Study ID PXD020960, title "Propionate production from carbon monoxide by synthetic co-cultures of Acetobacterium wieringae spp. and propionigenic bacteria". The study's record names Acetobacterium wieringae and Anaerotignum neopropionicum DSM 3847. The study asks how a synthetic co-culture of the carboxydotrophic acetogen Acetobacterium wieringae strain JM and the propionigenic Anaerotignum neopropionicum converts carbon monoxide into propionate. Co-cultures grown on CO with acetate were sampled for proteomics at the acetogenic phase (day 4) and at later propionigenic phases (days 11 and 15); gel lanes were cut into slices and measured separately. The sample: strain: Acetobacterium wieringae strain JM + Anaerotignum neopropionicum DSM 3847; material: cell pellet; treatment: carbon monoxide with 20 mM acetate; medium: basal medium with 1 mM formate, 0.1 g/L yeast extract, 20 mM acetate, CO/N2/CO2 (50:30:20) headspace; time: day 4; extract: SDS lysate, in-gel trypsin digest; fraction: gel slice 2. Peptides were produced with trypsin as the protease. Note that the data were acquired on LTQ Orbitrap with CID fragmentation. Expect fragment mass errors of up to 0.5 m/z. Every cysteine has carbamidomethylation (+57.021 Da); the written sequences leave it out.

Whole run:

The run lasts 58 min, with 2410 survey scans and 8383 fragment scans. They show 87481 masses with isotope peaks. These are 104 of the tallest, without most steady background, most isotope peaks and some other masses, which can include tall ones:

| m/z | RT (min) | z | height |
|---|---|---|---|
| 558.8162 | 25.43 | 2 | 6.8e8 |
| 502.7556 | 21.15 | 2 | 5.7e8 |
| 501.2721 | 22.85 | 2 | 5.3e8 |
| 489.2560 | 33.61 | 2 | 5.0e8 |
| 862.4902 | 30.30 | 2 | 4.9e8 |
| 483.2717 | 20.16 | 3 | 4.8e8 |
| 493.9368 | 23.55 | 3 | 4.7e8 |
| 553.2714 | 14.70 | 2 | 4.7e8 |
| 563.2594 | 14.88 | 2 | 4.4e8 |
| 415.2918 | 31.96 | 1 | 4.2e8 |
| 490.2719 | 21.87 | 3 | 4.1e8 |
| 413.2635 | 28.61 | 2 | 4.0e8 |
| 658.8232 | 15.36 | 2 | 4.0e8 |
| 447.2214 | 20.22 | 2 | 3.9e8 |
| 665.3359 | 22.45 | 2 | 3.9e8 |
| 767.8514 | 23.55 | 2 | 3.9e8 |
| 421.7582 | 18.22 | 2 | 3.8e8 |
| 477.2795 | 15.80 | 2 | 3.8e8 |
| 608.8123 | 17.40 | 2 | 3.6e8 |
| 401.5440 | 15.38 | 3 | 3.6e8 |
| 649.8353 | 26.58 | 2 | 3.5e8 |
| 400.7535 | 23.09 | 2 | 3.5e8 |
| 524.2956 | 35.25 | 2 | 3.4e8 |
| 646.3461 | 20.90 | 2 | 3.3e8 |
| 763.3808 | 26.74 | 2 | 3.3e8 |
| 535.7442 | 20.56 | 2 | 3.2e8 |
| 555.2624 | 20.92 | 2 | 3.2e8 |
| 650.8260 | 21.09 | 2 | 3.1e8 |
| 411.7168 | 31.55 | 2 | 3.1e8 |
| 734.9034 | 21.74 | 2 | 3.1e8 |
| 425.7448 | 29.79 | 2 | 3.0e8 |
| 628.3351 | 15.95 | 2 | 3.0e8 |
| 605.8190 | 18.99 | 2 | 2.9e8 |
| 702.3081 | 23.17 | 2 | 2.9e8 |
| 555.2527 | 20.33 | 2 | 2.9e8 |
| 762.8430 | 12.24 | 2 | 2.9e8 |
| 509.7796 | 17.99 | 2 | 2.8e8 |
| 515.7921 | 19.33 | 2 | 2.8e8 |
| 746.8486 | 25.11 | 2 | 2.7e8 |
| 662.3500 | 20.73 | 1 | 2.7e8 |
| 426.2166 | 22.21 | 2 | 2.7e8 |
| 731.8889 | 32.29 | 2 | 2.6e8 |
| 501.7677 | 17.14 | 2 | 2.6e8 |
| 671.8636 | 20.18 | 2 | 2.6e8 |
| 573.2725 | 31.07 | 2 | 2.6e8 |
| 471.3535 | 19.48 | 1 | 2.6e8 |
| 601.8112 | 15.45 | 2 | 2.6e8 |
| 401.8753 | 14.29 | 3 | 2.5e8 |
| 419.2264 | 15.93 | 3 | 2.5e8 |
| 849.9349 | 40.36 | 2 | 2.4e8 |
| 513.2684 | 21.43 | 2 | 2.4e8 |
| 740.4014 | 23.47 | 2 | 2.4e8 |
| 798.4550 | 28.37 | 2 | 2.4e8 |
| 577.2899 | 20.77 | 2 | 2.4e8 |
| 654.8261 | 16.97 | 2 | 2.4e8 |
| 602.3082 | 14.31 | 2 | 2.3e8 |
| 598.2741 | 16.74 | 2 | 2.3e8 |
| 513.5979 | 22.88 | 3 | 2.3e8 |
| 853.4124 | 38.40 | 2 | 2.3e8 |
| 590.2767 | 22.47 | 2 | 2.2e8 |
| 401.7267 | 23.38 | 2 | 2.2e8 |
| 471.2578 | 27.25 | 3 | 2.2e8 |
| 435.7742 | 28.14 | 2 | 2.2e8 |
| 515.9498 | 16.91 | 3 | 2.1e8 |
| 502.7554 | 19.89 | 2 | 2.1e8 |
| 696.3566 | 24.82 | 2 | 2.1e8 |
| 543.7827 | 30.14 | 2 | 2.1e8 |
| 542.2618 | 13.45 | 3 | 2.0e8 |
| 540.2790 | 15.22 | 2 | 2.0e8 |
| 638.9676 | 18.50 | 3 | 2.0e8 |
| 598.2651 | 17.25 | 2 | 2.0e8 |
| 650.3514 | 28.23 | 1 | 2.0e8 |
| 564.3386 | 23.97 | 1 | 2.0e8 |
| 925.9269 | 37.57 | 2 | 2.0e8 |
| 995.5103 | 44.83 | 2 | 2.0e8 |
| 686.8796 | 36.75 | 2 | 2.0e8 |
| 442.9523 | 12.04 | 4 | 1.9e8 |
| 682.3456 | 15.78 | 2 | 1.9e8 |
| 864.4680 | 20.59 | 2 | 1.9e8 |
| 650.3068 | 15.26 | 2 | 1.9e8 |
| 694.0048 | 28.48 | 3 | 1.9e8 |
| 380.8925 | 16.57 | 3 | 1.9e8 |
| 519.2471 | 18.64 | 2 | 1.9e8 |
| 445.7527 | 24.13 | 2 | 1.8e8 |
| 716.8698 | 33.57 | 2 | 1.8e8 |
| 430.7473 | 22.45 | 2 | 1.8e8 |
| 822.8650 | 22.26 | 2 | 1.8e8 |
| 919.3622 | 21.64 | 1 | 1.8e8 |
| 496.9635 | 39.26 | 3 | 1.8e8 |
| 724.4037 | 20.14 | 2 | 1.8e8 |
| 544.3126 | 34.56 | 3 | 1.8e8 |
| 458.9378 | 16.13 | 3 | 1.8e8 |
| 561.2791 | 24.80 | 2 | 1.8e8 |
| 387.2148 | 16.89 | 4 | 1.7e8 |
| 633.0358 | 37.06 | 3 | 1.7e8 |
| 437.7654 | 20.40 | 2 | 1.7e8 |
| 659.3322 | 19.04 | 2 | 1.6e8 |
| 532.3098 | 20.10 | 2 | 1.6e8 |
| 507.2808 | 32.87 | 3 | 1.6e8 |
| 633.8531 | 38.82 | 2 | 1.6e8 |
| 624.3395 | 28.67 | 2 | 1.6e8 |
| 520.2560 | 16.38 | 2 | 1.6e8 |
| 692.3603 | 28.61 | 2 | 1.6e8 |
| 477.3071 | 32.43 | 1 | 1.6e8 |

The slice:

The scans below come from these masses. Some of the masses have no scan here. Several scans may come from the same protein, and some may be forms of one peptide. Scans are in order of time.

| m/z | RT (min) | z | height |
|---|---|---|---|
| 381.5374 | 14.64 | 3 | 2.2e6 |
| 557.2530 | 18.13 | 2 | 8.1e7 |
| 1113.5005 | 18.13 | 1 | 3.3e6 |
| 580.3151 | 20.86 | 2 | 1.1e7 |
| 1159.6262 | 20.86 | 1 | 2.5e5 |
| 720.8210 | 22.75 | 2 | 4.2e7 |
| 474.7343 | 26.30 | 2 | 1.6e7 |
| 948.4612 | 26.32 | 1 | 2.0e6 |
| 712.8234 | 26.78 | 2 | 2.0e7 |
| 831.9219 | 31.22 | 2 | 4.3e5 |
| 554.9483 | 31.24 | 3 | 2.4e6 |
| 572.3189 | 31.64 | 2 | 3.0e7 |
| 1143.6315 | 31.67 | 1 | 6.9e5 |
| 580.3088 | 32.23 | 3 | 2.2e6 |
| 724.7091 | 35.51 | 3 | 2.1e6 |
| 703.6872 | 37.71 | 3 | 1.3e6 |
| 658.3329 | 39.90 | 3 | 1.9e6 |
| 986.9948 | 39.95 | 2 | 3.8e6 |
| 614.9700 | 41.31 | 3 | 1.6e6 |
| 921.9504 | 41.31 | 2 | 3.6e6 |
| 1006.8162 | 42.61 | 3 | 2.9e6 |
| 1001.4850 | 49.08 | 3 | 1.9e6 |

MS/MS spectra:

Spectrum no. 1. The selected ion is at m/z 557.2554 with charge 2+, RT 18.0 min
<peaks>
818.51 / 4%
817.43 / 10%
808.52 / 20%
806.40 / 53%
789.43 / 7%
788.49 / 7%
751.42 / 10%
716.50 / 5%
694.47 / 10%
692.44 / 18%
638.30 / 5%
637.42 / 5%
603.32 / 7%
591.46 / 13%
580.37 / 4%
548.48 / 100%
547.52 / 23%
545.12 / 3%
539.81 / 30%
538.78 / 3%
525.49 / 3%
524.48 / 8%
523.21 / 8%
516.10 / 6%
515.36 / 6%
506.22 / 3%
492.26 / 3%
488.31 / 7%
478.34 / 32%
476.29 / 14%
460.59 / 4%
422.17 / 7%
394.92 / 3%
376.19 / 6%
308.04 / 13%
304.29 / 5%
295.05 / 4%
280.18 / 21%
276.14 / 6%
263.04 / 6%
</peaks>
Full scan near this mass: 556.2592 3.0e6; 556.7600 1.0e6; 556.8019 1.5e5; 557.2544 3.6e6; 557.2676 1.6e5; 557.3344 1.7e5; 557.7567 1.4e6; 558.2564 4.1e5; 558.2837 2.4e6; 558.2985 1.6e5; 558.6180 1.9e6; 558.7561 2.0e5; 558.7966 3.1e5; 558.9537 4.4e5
Ion assignments: 548.48 [precursor-H2O++], 806.40 [y7], 280.18 [a2], 692.44 [y6], 476.29 [y4], 591.46 [y5], 308.04 [b2], 523.21 [b4], 422.17 [b3], 788.49 [y7-H2O], 276.14 [y2], 638.30 [b5], 506.22 [b4-NH3]
Possible sequences:
#1 CFNTDSITR, probability 99%
Source protein: FMN-binding glutamate synthase family protein (FXB42_14360, A0A5D0WJH8)

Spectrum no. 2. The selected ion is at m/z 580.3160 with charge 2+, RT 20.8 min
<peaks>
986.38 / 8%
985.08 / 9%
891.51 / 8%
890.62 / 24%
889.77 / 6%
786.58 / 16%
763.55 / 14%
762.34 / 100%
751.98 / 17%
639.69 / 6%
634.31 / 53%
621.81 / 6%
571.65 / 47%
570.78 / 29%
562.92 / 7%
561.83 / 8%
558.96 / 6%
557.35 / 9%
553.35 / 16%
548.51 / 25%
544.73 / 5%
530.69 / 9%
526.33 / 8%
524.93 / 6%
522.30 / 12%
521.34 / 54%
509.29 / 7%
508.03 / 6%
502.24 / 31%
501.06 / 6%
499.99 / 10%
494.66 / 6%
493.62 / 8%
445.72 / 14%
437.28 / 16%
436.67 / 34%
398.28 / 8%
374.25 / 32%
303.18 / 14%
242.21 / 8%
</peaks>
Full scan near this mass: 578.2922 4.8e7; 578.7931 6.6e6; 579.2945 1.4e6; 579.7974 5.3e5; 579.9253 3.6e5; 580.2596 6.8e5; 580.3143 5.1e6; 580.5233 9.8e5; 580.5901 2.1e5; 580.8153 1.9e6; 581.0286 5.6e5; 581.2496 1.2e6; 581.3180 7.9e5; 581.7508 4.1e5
Ion assignments: 762.34 [y7], 521.34 [y5], 634.31 [y6], 571.65 [precursor-H2O++], 374.25 [y4], 502.24 [y9++], 890.62 [y8], 786.58 [b7], 445.72 [y8++], 303.18 [y3], 522.30 [y5 isotope], 530.69 [y10++], 526.33 [b5], 891.51 [y8 isotope], 398.28 [b4], 242.21 [a3], 509.29 [b5-NH3]
Possible sequences:
#1 VGLQQLM(+15.99)AGAR, probability 99%
Source protein: FMN-binding glutamate synthase family protein (FXB42_14360, A0A5D0WJH8)

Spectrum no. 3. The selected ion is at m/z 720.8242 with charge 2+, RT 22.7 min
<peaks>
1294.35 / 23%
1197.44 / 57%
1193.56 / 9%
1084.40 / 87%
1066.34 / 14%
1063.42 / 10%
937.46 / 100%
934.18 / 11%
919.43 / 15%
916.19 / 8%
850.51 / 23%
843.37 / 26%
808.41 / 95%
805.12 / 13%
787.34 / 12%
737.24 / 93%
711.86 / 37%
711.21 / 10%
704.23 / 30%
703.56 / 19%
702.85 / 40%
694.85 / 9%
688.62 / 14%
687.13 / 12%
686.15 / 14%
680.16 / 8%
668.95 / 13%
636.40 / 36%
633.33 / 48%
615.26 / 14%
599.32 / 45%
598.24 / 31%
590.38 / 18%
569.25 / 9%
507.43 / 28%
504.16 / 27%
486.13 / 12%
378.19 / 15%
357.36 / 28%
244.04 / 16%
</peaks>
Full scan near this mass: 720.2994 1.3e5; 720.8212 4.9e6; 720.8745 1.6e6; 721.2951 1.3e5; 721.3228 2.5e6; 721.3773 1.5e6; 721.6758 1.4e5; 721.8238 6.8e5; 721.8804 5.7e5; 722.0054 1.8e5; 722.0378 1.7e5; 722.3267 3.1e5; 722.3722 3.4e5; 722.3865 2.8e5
Ion assignments: 937.46 [y8], 737.24 [y6], 1084.40 [y9], 1197.44 [y10], 599.32 [y10++], 711.86 [precursor-H2O++], 636.40 [y5], 704.23 [b6], 357.36 [b3], 504.16 [b4], 850.51 [y7], 1294.35 [b11], 590.38 [y10-H2O++], 244.04 [b2], 378.19 [y3], 919.43 [y8-H2O], 1066.34 [y9-H2O], 686.15 [b6-H2O], 805.12 [b7], 486.13 [b4-H2O], 787.34 [b7-H2O], 934.18 [b8], 1063.42 [b9]
Possible sequences:
#1 NELM(+15.99)SLTEECAK, probability 99%
Source protein: FMN-binding glutamate synthase family protein (FXB42_14360, A0A5D0WJH8)

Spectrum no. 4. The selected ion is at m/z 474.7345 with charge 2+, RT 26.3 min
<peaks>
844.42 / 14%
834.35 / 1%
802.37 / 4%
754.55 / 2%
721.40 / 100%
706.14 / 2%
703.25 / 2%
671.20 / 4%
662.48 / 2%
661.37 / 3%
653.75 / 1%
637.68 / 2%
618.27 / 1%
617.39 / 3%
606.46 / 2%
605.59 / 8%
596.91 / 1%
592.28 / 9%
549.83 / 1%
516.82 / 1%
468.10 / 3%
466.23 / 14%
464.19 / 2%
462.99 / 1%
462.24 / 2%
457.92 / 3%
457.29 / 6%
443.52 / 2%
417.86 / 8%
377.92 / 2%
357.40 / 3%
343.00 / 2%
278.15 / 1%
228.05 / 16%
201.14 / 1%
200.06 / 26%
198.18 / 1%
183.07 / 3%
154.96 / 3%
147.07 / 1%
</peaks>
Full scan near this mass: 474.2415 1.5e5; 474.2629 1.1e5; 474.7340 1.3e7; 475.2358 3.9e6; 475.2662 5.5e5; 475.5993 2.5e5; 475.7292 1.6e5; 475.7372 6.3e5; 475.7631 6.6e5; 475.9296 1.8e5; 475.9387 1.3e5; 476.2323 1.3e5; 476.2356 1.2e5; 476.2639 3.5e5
Ion assignments: 721.40 [y5], 200.06 [a2], 228.05 [b2], 592.28 [y4], 417.86 [y6++], 457.29 [a4], 671.20 [b5], 802.37 [b6], 357.40 [b3], 468.10 [b4-NH3]
Possible sequences:
#1 NIEQWMK, probability 99%
Source protein: FMN-binding glutamate synthase family protein (FXB42_14360, A0A5D0WJH8)

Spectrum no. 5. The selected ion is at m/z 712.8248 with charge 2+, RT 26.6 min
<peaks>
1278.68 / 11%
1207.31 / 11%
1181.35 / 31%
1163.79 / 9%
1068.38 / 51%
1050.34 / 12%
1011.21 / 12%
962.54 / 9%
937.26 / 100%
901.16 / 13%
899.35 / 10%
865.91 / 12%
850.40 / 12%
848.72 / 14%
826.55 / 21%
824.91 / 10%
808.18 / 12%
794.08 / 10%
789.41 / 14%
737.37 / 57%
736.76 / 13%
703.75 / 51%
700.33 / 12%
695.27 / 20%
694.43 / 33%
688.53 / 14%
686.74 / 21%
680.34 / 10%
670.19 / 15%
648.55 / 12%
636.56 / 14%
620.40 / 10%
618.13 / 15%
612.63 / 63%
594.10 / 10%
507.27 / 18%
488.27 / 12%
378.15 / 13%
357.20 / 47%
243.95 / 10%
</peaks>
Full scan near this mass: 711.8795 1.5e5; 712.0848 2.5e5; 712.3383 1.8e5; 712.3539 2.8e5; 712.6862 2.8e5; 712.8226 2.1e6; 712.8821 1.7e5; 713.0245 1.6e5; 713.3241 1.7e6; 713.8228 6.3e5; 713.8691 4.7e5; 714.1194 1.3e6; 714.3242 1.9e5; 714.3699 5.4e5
Compared with scan 3, the neutral mass is about 16.00 Da lighter. Shared peaks include that scan's b3, y3, y6, y7 and y8. Shifted by that mass: scan 3's b4 to 488.27, b7 to 789.41, b11 to 1278.68, y9 to 1068.38.
Ion assignments: 937.26 [y8], 737.37 [y6], 1068.38 [y9], 703.75 [precursor-H2O++], 357.20 [b3], 507.27 [y4], 789.41 [b7], 378.15 [y3], 850.40 [y7], 488.27 [b4], 1278.68 [b11]
Possible sequences:
#1 NELMSLTEECAK, probability 99%
Source protein: FMN-binding glutamate synthase family protein (FXB42_14360, A0A5D0WJH8)

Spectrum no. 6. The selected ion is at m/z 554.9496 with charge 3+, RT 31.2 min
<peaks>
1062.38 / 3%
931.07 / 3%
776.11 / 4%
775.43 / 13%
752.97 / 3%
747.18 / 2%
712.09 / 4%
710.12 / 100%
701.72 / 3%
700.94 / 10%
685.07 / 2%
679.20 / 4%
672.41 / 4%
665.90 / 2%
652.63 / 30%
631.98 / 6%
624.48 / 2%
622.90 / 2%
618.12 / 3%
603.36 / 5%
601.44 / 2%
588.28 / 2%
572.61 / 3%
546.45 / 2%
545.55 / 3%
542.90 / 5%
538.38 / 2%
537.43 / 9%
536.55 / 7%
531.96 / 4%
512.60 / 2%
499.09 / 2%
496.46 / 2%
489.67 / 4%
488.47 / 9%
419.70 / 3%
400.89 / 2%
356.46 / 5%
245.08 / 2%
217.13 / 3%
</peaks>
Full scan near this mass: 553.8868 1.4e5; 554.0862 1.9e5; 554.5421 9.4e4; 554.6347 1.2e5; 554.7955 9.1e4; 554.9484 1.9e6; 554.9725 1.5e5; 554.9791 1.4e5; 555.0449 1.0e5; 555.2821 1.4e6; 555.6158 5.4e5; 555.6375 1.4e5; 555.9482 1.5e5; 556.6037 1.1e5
Ion assignments: 710.12 [y12++], 652.63 [y11++], 775.43 [y13++], 700.94 [y12-H2O++], 488.47 [y4], 631.98 [b11++], 531.96 [b9++], 672.41 [y6], 217.13 [a2], 1062.38 [b9], 601.44 [y5], 588.28 [b10++], 245.08 [b2], 496.46 [b8++]
Possible sequences:
#1 LMDCGREEALSILR, probability 99%
Source protein: FMN-binding glutamate synthase family protein (FXB42_14360, A0A5D0WJH8)

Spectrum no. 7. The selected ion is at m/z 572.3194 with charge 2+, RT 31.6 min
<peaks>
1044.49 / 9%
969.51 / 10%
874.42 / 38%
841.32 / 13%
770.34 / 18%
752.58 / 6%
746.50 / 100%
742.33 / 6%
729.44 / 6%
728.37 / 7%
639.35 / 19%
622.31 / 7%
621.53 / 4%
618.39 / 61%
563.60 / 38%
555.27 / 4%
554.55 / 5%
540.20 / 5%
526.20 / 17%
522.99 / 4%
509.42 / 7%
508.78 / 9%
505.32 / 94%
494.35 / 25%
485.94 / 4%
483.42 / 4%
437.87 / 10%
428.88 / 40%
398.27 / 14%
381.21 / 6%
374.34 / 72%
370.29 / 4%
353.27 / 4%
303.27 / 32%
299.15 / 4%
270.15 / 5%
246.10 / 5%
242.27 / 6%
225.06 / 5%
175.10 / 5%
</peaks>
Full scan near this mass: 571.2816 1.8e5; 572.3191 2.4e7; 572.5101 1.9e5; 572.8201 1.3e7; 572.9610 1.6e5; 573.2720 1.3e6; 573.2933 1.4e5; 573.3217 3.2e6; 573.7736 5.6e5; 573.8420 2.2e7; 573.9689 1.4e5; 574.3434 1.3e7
Compared with scan 2, this peptide measures about 15.99 Da lighter. Shared peaks include scan 2's b4, b5, y3 and y4. Moved by the same mass: scan 2's b7 to 770.34, y5 to 505.32, y6 to 618.39, y7 to 746.50, y8 to 874.42.
Ion assignments: 746.50 [y7], 505.32 [y5], 374.34 [y4], 618.39 [y6], 563.60 [precursor-H2O++], 874.42 [y8], 303.27 [y3], 494.35 [y9++], 639.35 [b6], 770.34 [b7], 526.20 [b5], 398.27 [b4], 841.32 [b8], 969.51 [b10], 437.87 [y8++], 1044.49 [y10], 728.37 [y7-H2O], 622.31 [b6-NH3], 509.42 [b5-NH3], 752.58 [b7-H2O], 242.27 [a3], 381.21 [b4-NH3], 742.33 [a7], 270.15 [b3], 246.10 [y2], 175.10 [y1], 621.53 [b6-H2O], 522.99 [y10++], 370.29 [a4]
Possible sequences:
#1 VGLQQLMAGAR, probability 99%
Source protein: FMN-binding glutamate synthase family protein (FXB42_14360, A0A5D0WJH8)

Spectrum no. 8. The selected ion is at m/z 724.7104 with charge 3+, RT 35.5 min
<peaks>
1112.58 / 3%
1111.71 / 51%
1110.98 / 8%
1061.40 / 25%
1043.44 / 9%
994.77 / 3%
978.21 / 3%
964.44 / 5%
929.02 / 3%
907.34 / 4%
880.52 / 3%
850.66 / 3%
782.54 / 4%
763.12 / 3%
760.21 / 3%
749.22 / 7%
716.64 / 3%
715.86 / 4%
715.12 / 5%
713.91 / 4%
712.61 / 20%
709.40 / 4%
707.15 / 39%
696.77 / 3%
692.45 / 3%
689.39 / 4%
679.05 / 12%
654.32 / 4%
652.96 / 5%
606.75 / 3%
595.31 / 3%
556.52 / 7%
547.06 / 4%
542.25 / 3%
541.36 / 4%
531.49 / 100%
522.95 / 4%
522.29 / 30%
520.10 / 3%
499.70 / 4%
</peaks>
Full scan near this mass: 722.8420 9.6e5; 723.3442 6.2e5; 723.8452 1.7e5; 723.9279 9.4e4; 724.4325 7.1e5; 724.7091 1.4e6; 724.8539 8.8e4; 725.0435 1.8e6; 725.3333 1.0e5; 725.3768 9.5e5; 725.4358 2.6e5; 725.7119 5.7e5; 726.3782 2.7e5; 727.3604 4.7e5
Ion assignments: 531.49 [y10++], 1111.71 [b11], 522.29 [y10-H2O++], 1061.40 [y10], 712.61 [b15++], 1043.44 [y10-H2O], 749.22 [y6], 964.44 [y9], 654.32 [b6], 709.40 [y14++], 907.34 [y8], 541.36 [b5], 595.31 [y12++], 1112.58 [b11 isotope], 692.45 [y5]
Possible sequences:
#1 AKIDLLTIDGAPGGTGM(+15.99)SPWR, probability 99%
Source protein: FMN-binding glutamate synthase family protein (FXB42_14360, A0A5D0WJH8)

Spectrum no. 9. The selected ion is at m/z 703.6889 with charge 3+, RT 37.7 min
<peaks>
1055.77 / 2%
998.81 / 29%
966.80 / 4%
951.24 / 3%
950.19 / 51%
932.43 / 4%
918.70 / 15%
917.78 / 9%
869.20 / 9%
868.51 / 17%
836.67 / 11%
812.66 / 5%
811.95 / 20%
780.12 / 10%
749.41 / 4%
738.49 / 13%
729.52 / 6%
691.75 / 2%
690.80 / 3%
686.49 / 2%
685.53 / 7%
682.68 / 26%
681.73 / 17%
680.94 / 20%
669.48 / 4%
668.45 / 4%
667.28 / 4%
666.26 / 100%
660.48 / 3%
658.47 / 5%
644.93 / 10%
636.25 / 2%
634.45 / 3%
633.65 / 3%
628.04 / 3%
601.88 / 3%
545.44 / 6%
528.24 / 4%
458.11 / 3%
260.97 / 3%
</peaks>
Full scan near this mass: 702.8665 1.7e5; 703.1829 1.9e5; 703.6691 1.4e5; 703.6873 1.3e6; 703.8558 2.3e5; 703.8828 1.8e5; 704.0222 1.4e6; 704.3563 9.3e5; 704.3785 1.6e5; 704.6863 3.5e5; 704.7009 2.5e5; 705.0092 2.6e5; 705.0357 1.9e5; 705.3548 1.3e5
Ion assignments: 666.26 [y17+++], 950.19 [y16++], 998.81 [y17++], 811.95 [y14++], 680.94 [y12++], 868.51 [y15++], 738.49 [y13++], 729.52 [y7], 545.44 [y5], 658.47 [y6], 749.41 [b6], 634.45 [b5], 690.80 [b11++]
Possible sequences:
#1 IPYLM(+15.99)DCGREEALSILRG, probability 99%
Source protein: FMN-binding glutamate synthase family protein (FXB42_14360, A0A5D0WJH8)

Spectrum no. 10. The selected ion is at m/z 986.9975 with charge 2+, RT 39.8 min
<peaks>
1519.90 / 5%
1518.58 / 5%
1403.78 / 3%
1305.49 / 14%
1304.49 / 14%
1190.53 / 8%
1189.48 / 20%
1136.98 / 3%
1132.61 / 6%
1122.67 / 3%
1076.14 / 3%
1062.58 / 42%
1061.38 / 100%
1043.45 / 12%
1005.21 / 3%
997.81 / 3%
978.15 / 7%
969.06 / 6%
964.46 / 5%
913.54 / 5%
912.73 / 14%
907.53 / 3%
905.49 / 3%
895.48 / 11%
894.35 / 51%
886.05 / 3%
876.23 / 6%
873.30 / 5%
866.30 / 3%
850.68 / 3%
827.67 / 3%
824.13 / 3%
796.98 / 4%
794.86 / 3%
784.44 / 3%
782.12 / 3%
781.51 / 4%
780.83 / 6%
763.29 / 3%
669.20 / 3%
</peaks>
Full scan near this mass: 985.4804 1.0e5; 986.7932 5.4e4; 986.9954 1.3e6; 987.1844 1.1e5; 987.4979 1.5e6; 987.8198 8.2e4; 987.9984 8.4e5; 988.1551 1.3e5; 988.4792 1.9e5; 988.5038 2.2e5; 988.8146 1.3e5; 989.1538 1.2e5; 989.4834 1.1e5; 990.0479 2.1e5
Relative to scan 8, the neutral mass is about 199.13 Da lighter. The peaks in common include scan 8's y8, y9 and y10. Moved by the same mass: that scan's b11 to 912.73 (b9 here).
Ion assignments: 1061.38 [y10], 894.35 [b9-H2O], 1062.58 [y10 isotope], 1189.48 [y12], 1304.49 [y13], 1305.49 [y13 isotope], 912.73 [b9], 1043.45 [y10-H2O], 895.48 [b9-H2O isotope], 1190.53 [y12 isotope], 1132.61 [y11], 964.46 [y9], 913.54 [b9 isotope], 1518.58 [y15], 907.53 [y8], 669.20 [b6], 784.44 [b7]
Possible sequences:
#1 IDLLTIDGAPGGTGM(+15.99)SPWR, probability 99%
Source protein: FMN-binding glutamate synthase family protein (FXB42_14360, A0A5D0WJH8)

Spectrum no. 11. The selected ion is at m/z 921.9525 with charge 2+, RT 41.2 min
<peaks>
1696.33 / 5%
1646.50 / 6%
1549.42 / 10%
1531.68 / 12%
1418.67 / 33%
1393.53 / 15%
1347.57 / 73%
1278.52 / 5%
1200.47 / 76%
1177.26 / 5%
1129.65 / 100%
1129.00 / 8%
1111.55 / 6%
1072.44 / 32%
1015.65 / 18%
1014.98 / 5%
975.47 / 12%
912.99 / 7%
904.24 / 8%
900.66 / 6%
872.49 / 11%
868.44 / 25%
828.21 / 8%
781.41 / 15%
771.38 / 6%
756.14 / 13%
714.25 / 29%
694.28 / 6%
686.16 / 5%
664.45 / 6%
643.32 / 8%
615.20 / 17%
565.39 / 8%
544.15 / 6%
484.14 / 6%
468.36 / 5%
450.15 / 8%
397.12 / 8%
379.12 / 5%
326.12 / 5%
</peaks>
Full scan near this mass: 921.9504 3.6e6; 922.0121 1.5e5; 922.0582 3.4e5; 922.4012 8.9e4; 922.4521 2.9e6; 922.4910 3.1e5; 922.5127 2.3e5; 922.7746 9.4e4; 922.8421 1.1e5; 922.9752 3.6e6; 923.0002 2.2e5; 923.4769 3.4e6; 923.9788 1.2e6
Ion assignments: 1129.65 [y11], 1200.47 [y12], 1347.57 [y13], 1418.67 [y14], 1072.44 [y10], 714.25 [b7], 868.44 [y8], 1015.65 [y9], 615.20 [a6], 781.41 [y7], 1393.53 [b14], 1531.68 [y15], 975.47 [b10], 872.49 [y17++], 1549.42 [b16], 450.15 [y4], 643.32 [b6], 397.12 [a4], 828.21 [b9], 912.99 [precursor-H2O++], 694.28 [y6], 1646.50 [y16], 1111.55 [y11-H2O], 771.38 [b8], 468.36 [a5], 1278.52 [b13], 686.16 [a7]
Possible sequences:
#1 VPDLAFAGGFSSEDGVFK, probability 99%
Source protein: FMN-binding glutamate synthase family protein (FXB42_14360, A0A5D0WJH8)

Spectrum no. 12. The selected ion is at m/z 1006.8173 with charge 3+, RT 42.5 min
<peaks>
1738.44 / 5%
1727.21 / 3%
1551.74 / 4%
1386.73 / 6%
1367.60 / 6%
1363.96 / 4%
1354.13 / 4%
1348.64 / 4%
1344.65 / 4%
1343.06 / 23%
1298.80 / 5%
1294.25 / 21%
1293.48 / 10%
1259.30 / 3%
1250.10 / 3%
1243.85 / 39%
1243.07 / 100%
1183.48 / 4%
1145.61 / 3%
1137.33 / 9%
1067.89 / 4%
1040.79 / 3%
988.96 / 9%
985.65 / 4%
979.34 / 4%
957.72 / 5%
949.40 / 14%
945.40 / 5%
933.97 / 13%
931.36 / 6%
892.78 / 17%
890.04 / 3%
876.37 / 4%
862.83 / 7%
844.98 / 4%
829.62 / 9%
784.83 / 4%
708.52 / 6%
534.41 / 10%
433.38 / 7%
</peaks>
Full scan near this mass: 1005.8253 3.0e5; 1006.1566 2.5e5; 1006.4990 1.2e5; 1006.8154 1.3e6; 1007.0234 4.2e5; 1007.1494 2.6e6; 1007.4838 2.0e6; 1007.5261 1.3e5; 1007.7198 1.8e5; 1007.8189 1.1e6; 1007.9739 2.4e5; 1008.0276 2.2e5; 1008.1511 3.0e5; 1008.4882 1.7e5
Ion assignments: 1243.07 [y22++], 1343.06 [y24++], 1293.48 [y23++], 534.41 [b5], 1137.33 [y20++], 433.38 [b4], 862.83 [y23+++], 957.72 [y17++]
Possible sequences:
#1 GYIVTPDPM(+15.99)DPVIQAAFNDGAIHEFER, probability 60%
Source protein: FMN-binding glutamate synthase family protein (FXB42_14360, A0A5D0WJH8), if the peptide is right

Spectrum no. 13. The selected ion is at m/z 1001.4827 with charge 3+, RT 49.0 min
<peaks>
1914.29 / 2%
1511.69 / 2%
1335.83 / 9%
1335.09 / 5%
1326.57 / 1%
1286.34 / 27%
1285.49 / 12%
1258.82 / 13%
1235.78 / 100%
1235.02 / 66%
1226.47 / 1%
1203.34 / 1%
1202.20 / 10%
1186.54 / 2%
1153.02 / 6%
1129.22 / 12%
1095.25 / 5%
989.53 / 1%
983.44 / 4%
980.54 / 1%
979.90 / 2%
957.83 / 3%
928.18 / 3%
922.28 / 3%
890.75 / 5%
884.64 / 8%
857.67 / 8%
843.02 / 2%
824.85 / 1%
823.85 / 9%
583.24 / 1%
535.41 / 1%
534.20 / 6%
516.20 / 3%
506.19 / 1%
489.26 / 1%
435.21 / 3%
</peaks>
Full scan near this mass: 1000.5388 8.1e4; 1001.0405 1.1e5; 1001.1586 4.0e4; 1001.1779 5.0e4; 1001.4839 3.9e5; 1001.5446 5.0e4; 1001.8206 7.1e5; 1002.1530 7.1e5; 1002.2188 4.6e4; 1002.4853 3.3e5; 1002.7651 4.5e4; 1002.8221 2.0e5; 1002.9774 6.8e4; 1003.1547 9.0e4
Ion assignments: 1235.02 [y22++], 1285.49 [b12 or y23++], 1129.22 [y20++], 823.85 [y22+++], 857.67 [y23+++], 534.20 [b5], 1335.09 [y24++], 890.75 [y24+++], 957.83 [y17++], 516.20 [b5-H2O], 928.18 [y25+++]
Possible sequences:
#1 GYIVTPDPMDPVIQAAFNDGAIHEFER, probability 90%
Source protein: FMN-binding glutamate synthase family protein (FXB42_14360, A0A5D0WJH8)

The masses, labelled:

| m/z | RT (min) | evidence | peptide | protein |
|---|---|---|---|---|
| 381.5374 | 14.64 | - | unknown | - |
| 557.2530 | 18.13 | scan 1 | CFNTDSITR | FMN-binding glutamate synthase family protein (A0A5D0WJH8) |
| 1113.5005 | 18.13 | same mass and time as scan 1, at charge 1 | CFNTDSITR | FMN-binding glutamate synthase family protein (A0A5D0WJH8) |
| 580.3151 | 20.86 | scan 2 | VGLQQLM(+15.99)AGAR | FMN-binding glutamate synthase family protein (A0A5D0WJH8) |
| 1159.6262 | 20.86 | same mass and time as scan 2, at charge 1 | VGLQQLM(+15.99)AGAR | FMN-binding glutamate synthase family protein (A0A5D0WJH8) |
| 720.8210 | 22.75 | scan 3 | NELM(+15.99)SLTEECAK | FMN-binding glutamate synthase family protein (A0A5D0WJH8) |
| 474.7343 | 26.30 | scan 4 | NIEQWMK | FMN-binding glutamate synthase family protein (A0A5D0WJH8) |
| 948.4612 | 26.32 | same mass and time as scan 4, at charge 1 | NIEQWMK | FMN-binding glutamate synthase family protein (A0A5D0WJH8) |
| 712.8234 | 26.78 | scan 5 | NELMSLTEECAK | FMN-binding glutamate synthase family protein (A0A5D0WJH8) |
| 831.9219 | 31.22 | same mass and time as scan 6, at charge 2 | LMDCGREEALSILR | FMN-binding glutamate synthase family protein (A0A5D0WJH8) |
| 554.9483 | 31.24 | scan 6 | LMDCGREEALSILR | FMN-binding glutamate synthase family protein (A0A5D0WJH8) |
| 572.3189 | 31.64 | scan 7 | VGLQQLMAGAR | FMN-binding glutamate synthase family protein (A0A5D0WJH8) |
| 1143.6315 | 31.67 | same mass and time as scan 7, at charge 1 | VGLQQLMAGAR | FMN-binding glutamate synthase family protein (A0A5D0WJH8) |
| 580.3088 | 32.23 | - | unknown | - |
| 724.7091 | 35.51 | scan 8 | AKIDLLTIDGAPGGTGM(+15.99)SPWR | FMN-binding glutamate synthase family protein (A0A5D0WJH8) |
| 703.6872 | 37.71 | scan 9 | IPYLM(+15.99)DCGREEALSILRG | FMN-binding glutamate synthase family protein (A0A5D0WJH8) |
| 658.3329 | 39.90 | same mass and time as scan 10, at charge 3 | IDLLTIDGAPGGTGM(+15.99)SPWR | FMN-binding glutamate synthase family protein (A0A5D0WJH8) |
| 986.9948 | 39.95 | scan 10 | IDLLTIDGAPGGTGM(+15.99)SPWR | FMN-binding glutamate synthase family protein (A0A5D0WJH8) |
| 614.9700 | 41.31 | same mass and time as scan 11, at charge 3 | VPDLAFAGGFSSEDGVFK | FMN-binding glutamate synthase family protein (A0A5D0WJH8) |
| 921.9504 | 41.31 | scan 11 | VPDLAFAGGFSSEDGVFK | FMN-binding glutamate synthase family protein (A0A5D0WJH8) |
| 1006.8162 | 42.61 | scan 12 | GYIVTPDPM(+15.99)DPVIQAAFNDGAIHEFER (uncertain) | FMN-binding glutamate synthase family protein (A0A5D0WJH8), if the peptide is right |
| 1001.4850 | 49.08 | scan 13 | GYIVTPDPMDPVIQAAFNDGAIHEFER | FMN-binding glutamate synthase family protein (A0A5D0WJH8) |

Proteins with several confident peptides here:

- Scans 1, 2, 3, 4, 5, 6, 7, 8, 9, 10, 11 and 13: 10 peptides of FMN-binding glutamate synthase family protein (FXB42_14360, A0A5D0WJH8). These scans cover residues 250-276, 325-345, 375-392, 419-425, 478-509 and 513-530 of its 530 residues. Scan 12 may belong here too.